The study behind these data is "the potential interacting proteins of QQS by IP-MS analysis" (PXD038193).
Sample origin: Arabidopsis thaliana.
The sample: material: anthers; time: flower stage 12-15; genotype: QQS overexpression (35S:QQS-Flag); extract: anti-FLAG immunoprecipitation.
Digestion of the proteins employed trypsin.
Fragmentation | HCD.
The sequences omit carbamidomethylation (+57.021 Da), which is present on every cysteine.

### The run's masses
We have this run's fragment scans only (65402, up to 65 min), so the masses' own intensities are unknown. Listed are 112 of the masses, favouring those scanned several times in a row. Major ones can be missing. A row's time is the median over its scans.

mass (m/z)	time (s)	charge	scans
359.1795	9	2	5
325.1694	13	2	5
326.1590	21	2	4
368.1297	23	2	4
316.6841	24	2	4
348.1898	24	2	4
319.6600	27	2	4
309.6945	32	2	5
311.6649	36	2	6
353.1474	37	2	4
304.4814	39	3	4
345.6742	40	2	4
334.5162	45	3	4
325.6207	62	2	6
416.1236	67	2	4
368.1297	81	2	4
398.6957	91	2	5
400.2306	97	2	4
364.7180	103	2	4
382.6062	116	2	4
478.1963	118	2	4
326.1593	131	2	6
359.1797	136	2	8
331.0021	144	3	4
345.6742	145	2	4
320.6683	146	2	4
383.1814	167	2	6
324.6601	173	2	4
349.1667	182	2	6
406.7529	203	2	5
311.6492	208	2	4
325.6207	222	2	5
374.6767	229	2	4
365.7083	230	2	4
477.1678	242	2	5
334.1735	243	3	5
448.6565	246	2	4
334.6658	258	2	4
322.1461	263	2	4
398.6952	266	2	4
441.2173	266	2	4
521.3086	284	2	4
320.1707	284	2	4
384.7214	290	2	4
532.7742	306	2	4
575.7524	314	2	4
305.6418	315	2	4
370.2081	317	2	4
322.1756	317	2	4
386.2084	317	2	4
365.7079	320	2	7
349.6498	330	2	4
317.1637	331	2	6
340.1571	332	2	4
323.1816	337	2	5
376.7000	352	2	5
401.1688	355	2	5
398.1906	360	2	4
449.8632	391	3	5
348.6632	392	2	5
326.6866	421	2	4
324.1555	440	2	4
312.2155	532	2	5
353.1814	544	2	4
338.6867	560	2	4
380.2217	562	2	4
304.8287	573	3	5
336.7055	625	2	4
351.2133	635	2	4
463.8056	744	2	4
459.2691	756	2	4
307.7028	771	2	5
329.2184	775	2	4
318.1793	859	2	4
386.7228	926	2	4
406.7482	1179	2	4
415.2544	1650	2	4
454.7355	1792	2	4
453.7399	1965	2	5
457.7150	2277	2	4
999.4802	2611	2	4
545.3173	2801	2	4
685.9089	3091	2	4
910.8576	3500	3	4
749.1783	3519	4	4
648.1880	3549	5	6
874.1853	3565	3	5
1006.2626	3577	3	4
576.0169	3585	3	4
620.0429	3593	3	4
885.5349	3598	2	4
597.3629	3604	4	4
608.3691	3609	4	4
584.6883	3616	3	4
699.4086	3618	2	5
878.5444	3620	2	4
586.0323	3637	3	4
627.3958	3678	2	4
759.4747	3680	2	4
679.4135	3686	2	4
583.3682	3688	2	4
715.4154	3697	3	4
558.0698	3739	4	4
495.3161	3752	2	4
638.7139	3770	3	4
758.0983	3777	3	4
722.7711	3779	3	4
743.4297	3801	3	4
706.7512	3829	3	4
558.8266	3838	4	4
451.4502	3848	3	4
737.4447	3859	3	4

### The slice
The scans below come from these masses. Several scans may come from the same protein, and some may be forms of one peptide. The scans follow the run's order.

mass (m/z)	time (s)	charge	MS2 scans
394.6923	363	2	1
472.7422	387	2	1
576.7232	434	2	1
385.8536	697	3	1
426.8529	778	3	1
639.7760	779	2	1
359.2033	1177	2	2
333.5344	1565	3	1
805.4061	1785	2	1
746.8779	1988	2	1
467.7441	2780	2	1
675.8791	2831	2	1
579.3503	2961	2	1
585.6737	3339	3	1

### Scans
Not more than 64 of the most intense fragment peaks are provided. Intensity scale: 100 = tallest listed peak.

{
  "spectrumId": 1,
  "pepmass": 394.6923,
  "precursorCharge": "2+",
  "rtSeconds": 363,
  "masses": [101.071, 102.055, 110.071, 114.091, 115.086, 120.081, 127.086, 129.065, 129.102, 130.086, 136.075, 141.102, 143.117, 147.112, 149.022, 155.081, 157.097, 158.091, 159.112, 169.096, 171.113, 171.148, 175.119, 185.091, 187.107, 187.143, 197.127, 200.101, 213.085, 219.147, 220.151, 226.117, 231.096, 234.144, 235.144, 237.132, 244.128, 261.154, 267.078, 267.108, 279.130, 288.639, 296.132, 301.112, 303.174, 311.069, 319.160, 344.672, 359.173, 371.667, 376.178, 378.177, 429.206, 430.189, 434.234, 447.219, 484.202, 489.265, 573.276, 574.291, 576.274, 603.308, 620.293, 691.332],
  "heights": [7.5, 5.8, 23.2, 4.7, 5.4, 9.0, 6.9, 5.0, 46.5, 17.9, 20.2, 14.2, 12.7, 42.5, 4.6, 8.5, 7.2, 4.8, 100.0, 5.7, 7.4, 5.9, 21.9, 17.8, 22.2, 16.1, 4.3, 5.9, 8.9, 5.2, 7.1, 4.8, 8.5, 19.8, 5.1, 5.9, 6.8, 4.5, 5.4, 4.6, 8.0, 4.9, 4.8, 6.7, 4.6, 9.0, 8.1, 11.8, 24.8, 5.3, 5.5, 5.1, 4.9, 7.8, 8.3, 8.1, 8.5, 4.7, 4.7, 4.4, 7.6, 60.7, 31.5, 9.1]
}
What it could be: {"APGVDDSK": "95%"}
Source protein: Beta-adaptin-like protein A (BETAA-AD, Q9LDK9)
Peak identities:
y1: 147.11
y2: 234.14
y6: 620.29
y7++: 359.17
b2: 169.10
b3: 226.12
y1-H2O: 129.10
y1-NH3: 130.09
a2: 141.10
int(PGVDD): 484.20

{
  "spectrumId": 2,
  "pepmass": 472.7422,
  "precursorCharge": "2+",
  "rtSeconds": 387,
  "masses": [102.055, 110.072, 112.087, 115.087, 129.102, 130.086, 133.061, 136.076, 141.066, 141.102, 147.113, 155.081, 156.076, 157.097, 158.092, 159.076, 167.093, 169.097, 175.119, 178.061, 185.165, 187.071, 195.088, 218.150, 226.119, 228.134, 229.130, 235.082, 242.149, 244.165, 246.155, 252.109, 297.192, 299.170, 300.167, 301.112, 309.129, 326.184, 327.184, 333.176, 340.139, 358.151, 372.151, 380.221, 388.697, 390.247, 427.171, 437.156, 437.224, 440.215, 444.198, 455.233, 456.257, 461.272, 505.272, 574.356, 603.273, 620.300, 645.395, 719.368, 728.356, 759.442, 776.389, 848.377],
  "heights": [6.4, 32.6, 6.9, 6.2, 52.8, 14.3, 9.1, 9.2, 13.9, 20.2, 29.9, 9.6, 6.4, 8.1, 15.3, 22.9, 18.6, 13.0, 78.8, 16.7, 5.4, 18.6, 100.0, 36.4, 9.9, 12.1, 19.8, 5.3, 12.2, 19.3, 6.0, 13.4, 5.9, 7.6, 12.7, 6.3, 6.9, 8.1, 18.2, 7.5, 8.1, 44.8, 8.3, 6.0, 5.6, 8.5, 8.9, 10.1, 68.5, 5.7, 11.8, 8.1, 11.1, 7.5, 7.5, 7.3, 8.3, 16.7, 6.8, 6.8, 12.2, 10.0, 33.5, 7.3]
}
Compared with scan 1, the neutral mass is about 156.10 Da heavier. Recurring here: that scan's b2 and b3. Shifted by that mass, divided by the ion's charge: that scan's y2 to 390.25 (y3 here), y6 to 776.39 (y7 here), y7++ to 437.22 (y8++ here).
What it could be: {"APGVDDSKR": "99%"}
Source protein: Beta-adaptin-like protein A (BETAA-AD, Q9LDK9)
Peak identities:
y1: 175.12
y3: 390.25
y4: 505.27
y5: 620.30
y6: 719.37
y7: 776.39
y7++: 388.70
y8++: 437.22
b2: 169.10
b3: 226.12
b5: 440.22
y1-NH3: 158.09
y5-NH3: 603.27
a2: 141.10
immonium R-NH3: 112.09

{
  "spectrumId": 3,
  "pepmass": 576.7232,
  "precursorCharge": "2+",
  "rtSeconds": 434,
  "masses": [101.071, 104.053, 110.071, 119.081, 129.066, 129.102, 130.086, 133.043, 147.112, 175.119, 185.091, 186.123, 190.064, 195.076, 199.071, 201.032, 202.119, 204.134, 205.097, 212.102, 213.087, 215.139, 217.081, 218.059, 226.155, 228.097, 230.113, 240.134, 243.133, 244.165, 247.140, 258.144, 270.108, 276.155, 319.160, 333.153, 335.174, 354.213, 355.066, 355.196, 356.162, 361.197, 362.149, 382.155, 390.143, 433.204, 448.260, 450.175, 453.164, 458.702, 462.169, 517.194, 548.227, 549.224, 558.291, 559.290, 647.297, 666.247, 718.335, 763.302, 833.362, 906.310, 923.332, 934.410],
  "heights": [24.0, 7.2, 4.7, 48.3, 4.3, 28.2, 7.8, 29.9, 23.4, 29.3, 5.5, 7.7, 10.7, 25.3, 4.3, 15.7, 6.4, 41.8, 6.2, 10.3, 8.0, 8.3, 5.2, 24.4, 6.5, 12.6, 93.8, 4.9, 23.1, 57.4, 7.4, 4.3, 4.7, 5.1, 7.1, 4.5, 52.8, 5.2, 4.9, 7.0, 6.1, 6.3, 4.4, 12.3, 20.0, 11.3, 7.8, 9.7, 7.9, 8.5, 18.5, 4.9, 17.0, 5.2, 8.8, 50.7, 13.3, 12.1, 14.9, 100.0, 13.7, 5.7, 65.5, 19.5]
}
What it could be: {"TQCPSECDR": "99%"}
Source protein: Gibberellin-regulated protein 4 (GASA4, P46690)
Peak identities:
y1: 175.12
y3: 450.18
y5: 666.25
y6: 763.30
y6++: 382.16
y7: 923.33
y7++: 462.17
b2: 230.11
b3: 390.14
y7-NH3: 906.31
y7-H2O++: 453.16
y8-H2O++: 517.19
b2-H2O: 212.10
b2-NH3: 213.09
a2: 202.12
a3: 362.15
immonium Q: 101.07
immonium C(cam): 133.04

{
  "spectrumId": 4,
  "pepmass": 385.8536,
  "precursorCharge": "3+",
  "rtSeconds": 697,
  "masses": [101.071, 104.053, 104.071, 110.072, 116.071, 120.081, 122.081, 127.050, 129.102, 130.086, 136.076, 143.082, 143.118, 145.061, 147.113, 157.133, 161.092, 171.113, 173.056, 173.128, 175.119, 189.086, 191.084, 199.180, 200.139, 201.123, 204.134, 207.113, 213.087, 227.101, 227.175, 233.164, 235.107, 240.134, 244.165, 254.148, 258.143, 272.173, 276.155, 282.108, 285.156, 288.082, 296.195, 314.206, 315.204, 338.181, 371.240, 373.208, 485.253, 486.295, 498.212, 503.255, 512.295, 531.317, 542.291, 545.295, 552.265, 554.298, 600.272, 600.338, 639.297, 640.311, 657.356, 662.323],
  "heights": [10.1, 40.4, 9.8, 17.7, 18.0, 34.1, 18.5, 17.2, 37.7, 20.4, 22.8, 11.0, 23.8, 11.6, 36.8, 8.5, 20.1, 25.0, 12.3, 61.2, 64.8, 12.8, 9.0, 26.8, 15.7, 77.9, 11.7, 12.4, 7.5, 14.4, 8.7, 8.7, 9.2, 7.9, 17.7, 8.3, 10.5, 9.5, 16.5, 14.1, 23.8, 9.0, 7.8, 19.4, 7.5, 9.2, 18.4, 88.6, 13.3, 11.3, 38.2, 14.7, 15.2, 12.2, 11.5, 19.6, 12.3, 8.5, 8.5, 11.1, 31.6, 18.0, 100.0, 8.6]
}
What it could be: none found

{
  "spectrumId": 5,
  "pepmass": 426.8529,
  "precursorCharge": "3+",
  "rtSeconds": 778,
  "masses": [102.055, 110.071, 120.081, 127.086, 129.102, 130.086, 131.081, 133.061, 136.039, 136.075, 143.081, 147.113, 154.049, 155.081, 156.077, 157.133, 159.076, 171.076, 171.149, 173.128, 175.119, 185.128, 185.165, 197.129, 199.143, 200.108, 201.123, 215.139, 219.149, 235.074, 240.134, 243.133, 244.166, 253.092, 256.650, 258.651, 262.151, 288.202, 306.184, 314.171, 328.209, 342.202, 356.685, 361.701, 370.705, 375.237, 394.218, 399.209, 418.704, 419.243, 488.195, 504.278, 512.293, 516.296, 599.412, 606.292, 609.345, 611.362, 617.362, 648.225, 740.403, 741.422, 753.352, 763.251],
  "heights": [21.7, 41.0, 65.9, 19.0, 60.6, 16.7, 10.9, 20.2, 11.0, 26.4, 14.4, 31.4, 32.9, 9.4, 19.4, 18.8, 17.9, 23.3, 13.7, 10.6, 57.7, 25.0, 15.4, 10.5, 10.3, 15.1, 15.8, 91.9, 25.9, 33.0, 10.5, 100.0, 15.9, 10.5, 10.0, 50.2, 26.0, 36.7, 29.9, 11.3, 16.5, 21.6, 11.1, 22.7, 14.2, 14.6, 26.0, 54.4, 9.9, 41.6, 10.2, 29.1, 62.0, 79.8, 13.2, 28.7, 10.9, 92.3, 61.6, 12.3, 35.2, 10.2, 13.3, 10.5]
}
What it could be: {"DCKDEDPMIR": "98%"}
Source protein: Beta-adaptin-like protein A (BETAA-AD, Q9LDK9)
Peak identities:
y1: 175.12
y2: 288.20
y3: 419.24
y4: 516.30
y4++: 258.65
b5: 648.23
b6: 763.25
immonium E: 102.06

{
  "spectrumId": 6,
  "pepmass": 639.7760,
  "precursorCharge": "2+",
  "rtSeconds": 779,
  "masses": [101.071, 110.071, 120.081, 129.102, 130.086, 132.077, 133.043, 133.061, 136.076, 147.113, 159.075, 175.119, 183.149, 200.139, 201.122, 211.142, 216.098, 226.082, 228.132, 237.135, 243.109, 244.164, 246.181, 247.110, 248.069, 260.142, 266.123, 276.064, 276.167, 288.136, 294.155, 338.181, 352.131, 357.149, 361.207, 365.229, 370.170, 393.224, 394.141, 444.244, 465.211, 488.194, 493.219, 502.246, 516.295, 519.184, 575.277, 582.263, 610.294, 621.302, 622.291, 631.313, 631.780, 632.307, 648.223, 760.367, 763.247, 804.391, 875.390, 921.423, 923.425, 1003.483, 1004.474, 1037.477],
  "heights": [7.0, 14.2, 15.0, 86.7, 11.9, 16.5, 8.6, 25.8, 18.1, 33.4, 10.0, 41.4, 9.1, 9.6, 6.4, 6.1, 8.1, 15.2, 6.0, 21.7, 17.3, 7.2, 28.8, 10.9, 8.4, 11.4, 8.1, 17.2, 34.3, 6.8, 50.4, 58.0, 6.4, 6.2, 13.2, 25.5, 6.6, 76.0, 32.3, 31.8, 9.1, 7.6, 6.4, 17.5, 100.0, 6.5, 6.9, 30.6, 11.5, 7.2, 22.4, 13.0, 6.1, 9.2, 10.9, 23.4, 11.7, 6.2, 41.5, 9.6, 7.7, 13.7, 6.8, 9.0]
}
Same neutral mass as scan 5, at another charge and at about the same time. Shared peaks include that scan's b5, b6, y1 and y4.
What it could be: {"DCKDEDPMIR": "99%"}
Source protein: Beta-adaptin-like protein A (BETAA-AD, Q9LDK9)
Peak identities:
y1: 175.12
y4: 516.30
y5: 631.31
y6: 760.37
y7: 875.39
y8: 1003.48
y8++: 502.25
y9++: 582.26
b2: 276.06
b4: 519.18
b5: 648.22
b6: 763.25
a2: 248.07
int(KDED): 488.19
immonium C(cam): 133.04

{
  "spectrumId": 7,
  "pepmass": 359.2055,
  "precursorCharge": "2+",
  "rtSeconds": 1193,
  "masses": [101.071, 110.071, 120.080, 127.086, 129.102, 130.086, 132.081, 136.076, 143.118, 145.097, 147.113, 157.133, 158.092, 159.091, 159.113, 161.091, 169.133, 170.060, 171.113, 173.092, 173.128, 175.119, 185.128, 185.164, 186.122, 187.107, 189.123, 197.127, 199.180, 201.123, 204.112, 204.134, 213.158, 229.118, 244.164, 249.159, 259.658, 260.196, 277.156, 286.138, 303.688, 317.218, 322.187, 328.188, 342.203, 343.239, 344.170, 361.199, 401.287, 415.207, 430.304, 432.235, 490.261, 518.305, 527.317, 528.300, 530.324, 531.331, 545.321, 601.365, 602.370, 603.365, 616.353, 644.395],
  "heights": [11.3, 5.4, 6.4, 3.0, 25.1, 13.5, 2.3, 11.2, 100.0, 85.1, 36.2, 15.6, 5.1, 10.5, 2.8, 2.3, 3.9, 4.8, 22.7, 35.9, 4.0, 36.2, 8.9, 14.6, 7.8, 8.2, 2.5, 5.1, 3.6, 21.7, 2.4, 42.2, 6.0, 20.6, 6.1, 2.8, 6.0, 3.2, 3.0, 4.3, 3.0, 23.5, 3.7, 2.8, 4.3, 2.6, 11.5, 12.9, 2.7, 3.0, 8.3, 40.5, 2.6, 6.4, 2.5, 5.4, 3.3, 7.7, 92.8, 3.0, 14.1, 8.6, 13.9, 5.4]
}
What it could be: not identified

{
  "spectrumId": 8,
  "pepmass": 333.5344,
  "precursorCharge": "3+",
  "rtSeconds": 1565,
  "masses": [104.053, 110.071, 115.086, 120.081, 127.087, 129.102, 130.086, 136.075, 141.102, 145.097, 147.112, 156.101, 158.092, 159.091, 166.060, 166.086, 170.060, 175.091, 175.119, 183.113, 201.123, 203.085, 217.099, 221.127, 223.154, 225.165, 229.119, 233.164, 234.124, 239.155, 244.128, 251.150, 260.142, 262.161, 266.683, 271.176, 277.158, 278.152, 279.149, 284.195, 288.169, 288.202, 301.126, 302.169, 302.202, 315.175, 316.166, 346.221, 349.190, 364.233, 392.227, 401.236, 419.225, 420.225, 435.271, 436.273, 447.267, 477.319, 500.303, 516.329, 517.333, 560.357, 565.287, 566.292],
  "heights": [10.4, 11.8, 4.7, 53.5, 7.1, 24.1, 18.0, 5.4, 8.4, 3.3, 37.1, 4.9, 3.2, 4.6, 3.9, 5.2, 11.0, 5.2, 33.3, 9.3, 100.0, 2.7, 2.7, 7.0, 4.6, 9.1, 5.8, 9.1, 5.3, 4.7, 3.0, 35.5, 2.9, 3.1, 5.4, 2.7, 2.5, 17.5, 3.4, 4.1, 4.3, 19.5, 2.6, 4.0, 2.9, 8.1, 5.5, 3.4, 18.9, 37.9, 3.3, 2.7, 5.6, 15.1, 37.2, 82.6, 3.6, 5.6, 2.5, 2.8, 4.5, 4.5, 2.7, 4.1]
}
What it could be: {"LHLLTAAMK as its M+1 isotope": "99%"}
Source protein: Beta-adaptin-like protein A (BETAA-AD, Q9LDK9)
Peak identities:
y1: 147.11
y2: 278.15
y3: 349.19
y4: 420.23
b2: 251.15
b3: 364.23
b4: 477.32
y1-H2O: 129.10
y1-NH3: 130.09
y2-H2O: 260.14
b3-H2O: 346.22
b5-H2O: 560.36
a2: 223.15
int(TAA): 244.13
immonium M: 104.05
immonium H: 110.07

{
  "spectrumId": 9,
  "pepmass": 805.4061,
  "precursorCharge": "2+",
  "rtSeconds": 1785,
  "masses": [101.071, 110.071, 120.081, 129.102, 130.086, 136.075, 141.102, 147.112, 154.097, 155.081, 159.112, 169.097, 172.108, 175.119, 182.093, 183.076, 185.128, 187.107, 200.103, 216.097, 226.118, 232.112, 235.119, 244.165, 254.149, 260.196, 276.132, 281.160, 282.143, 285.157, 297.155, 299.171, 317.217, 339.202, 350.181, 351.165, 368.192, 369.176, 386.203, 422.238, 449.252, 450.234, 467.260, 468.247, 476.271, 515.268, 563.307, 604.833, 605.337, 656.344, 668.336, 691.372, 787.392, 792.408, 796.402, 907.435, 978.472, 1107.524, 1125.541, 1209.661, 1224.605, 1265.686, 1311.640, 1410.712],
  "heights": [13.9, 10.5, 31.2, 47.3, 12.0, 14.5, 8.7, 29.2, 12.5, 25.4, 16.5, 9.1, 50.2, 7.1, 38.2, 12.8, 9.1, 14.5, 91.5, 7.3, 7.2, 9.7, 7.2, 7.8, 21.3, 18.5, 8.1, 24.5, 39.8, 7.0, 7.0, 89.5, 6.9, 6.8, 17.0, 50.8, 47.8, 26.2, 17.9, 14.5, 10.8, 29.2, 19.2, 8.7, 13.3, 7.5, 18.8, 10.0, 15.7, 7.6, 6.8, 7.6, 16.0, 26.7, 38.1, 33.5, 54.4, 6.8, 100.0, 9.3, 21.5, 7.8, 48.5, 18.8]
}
What it could be: {"QAVSVFADTQSSEIK": "99%"}
Source protein: Beta-adaptin-like protein A (BETAA-AD, Q9LDK9)
Peak identities:
y1: 147.11
y2: 260.20
y4: 476.27
y5: 563.31
y7: 792.41
y8: 907.44
y9: 978.47
y10: 1125.54
y11: 1224.61
y12: 1311.64
y13: 1410.71
b2: 200.10
b3: 299.17
b4: 386.20
y1-H2O: 129.10
y1-NH3: 130.09
y10-H2O: 1107.52
b2-H2O: 182.09
b2-NH3: 183.08
b3-H2O: 281.16
b3-NH3: 282.14
b4-H2O: 368.19
b4-NH3: 369.18
b5-H2O: 467.26
b5-NH3: 468.25
a1: 101.07
a2: 172.11
prec-H2O++: 796.40
int(VS-CO): 159.11
int(VS-H2O): 169.10
int(VS): 187.11
int(QS): 216.10
immonium F: 120.08

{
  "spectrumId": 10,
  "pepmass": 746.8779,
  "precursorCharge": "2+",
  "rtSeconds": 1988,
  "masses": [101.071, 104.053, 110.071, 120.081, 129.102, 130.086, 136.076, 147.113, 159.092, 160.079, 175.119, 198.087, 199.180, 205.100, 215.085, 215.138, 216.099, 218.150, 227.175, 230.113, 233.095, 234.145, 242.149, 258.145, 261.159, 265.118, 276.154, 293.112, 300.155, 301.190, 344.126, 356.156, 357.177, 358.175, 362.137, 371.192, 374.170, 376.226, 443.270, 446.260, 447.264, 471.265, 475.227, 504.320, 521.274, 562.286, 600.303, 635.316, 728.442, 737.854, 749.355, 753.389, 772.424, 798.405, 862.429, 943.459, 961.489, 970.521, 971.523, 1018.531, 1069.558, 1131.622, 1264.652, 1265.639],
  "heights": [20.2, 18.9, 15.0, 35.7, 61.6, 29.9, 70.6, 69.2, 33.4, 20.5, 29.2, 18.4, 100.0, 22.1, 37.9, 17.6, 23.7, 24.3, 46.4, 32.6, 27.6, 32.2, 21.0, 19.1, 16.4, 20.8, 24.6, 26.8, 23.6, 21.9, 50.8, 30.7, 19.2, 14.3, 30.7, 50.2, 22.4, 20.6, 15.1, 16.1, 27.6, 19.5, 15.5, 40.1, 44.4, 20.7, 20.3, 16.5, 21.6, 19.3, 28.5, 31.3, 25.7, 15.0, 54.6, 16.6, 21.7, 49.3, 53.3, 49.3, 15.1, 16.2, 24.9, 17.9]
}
What it could be: {"MTELGVLNNPNYK": "99%"}
Source protein: Ubiquitin-like domain-containing CTD phosphatase (At4g06599, Q8W3M6)
Peak identities:
y1: 147.11
y4: 521.27
y5: 635.32
y6: 749.36
y7: 862.43
y9: 1018.53
y10: 1131.62
b2: 233.10
b3: 362.14
b4: 475.23
y1-H2O: 129.10
y1-NH3: 130.09
b2-H2O: 215.09
b3-H2O: 344.13
a2: 205.10
int(ELG): 300.16
immonium M: 104.05
immonium Y: 136.08

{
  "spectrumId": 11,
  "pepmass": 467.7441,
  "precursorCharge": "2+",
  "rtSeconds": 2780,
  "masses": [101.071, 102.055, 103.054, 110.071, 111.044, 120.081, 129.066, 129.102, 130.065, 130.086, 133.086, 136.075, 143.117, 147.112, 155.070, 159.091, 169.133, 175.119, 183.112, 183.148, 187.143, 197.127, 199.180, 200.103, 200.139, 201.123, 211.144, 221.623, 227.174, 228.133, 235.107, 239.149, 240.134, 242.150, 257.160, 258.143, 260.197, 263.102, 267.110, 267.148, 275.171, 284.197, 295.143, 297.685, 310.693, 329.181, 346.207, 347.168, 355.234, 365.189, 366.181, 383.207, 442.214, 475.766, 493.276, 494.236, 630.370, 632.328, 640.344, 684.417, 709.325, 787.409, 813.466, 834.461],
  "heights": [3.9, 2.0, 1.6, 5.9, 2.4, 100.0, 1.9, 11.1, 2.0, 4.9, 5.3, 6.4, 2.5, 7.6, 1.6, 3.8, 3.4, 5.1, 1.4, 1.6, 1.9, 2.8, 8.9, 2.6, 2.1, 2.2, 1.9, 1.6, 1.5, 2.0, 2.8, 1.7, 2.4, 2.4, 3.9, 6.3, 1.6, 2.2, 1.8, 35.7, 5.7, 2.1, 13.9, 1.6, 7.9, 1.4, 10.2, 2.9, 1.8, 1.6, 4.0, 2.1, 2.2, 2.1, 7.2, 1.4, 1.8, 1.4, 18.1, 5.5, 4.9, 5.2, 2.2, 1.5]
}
What it could be: {"FFFFAQK": "99%"}
Source protein: Beta-adaptin-like protein A (BETAA-AD, Q9LDK9)
Peak identities:
y1: 147.11
y2: 275.17
y3: 346.21
y4: 493.28
y5: 640.34
y6: 787.41
b2: 295.14
b3: 442.21
y1-H2O: 129.10
y1-NH3: 130.09
y2-H2O: 257.16
y2-NH3: 258.14
y3-NH3: 329.18
a2: 267.15
int(AQ): 200.10
int(FAQ): 347.17
int(FFA): 366.18
int(FFAQ): 494.24
immonium Q: 101.07
immonium F: 120.08

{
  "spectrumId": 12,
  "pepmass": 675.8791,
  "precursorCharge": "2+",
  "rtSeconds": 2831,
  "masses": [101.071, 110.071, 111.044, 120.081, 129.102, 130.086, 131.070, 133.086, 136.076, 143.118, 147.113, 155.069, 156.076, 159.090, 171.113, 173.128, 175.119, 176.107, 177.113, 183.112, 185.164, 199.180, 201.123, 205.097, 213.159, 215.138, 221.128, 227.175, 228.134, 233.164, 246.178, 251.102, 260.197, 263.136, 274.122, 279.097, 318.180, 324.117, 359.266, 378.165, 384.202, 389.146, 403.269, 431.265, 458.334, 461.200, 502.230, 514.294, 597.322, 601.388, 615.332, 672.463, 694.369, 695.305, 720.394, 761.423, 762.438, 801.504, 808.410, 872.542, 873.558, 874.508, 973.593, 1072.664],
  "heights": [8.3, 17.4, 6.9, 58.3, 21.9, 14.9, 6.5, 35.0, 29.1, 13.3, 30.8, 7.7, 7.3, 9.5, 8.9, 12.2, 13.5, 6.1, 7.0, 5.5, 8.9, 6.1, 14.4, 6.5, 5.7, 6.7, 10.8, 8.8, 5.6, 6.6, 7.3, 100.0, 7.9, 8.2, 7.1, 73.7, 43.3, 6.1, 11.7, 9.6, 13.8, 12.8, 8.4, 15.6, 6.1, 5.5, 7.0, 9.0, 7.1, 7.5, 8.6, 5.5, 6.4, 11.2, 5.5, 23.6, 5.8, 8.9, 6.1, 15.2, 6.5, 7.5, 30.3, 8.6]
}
What it could be: {"DYVTAETLVLVK": "99%"}
Source protein: Beta-adaptin-like protein A (BETAA-AD, Q9LDK9)
Peak identities:
y1: 147.11
y2: 246.18
y3: 359.27
y4: 458.33
y6: 672.46
y7: 801.50
y8: 872.54
y9: 973.59
y10: 1072.66
b2: 279.10
b3: 378.17
y1-H2O: 129.10
y1-NH3: 130.09
b4-H2O: 461.20
a2: 251.10
immonium Y: 136.08
Likely interfering peptide: VFHPNVNSNGSICLDILK, 3+, precursor 676.35. Ions: y2 260.20, b3 384.20, y5 601.39, b6 694.37, y6 761.42, b7 808.41, y7 874.51

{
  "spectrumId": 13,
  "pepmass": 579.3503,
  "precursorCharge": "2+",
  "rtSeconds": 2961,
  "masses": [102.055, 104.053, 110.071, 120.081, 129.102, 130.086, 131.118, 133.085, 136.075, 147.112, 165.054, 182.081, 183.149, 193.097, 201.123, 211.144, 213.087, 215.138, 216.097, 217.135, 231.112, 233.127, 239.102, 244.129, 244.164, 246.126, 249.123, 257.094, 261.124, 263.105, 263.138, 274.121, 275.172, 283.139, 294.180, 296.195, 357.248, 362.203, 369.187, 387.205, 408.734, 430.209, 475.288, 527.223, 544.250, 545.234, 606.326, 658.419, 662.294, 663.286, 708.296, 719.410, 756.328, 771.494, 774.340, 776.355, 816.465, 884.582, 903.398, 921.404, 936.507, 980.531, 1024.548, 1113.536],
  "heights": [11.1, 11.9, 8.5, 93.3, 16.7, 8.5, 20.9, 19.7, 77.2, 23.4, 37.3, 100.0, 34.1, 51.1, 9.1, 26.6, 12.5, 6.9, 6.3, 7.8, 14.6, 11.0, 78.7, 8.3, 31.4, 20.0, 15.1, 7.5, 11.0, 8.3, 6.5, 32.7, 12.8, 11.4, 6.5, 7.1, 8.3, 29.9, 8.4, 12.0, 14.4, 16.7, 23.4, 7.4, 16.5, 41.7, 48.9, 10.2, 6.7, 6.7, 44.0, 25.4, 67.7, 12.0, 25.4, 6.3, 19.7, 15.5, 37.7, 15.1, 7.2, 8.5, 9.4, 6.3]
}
What it could be: {"ICLLTTVLPK": "90%"}
Source protein: Ubiquitin-like domain-containing CTD phosphatase (At4g06599, Q8W3M6)
Peak identities:
y1: 147.11
y2: 244.16
y3: 357.25
y7: 771.49
y8: 884.58
b2: 274.12
b3: 387.21
y1-H2O: 129.10
y1-NH3: 130.09
a2: 246.13

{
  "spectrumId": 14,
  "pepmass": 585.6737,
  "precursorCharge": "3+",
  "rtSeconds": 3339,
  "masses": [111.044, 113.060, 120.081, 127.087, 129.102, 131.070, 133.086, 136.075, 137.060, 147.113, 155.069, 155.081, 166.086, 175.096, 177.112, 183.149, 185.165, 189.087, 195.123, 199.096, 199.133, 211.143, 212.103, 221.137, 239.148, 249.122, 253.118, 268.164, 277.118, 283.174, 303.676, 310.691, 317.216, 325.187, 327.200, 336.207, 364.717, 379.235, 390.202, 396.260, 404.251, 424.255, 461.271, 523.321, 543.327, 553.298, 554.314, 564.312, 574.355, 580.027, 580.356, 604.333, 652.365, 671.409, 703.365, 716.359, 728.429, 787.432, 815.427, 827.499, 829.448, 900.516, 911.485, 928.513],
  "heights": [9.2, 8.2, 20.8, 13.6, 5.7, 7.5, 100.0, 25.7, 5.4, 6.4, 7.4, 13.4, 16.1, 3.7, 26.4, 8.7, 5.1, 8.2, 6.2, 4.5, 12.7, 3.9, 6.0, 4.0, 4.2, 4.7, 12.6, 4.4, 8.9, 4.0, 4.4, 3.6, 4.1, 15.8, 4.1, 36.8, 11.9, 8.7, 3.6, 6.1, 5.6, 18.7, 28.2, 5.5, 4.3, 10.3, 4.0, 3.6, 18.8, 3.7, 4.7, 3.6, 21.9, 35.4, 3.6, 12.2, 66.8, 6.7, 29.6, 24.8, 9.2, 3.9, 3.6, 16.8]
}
What it could be: {"VPNLVEYLVGPLGSGLK": "99%"}
Source protein: Beta-adaptin-like protein A (BETAA-AD, Q9LDK9)
Peak identities:
y1: 147.11
y3: 317.22
y4: 404.25
y5: 461.27
y6: 574.36
y7: 671.41
y7++: 336.21
y8: 728.43
y8++: 364.72
y9: 827.50
b4: 424.26
b5: 523.32
b6: 652.37
b7: 815.43
b8: 928.51
y1-H2O: 129.10
y7-H2O++: 327.20
b8-NH3: 911.49
a3: 283.17
a4: 396.26
a7: 787.43
a8: 900.52
int(GP-CO): 127.09
int(GP): 155.08
int(PL-CO): 183.15
int(PL): 211.14
int(PN): 212.10
int(GPL): 268.16
int(PNL): 325.19
int(PNLVE): 553.30
int(PNLVEY): 716.36
immonium Y: 136.08

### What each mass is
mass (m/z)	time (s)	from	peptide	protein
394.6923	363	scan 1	APGVDDSK	BETAA-AD
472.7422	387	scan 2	APGVDDSKR	BETAA-AD
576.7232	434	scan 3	TQCPSECDR	GASA4
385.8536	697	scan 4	unlabelled	-
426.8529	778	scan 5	DCKDEDPMIR	BETAA-AD
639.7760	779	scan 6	DCKDEDPMIR	BETAA-AD
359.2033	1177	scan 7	unlabelled	-
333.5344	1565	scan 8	LHLLTAAMK as its M+1 isotope	BETAA-AD
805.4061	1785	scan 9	QAVSVFADTQSSEIK	BETAA-AD
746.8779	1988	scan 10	MTELGVLNNPNYK	At4g06599
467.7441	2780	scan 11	FFFFAQK	BETAA-AD
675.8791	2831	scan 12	DYVTAETLVLVK	BETAA-AD
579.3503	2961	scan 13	ICLLTTVLPK	At4g06599
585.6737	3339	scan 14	VPNLVEYLVGPLGSGLK	BETAA-AD

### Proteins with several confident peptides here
- Scans 1, 2, 5, 6, 8, 9, 11, 12 and 14: 8 peptides of Beta-adaptin-like protein A (BETAA-AD, Q9LDK9). These scans cover residues 37-45, 108-117, 129-145, 423-434, 503-511, 566-580 and 786-792 of its 841 residues.
- Scans 10 and 13: 2 peptides of Ubiquitin-like domain-containing CTD phosphatase (At4g06599, Q8W3M6). These scans cover residues 52-61 and 212-224 of its 340 residues.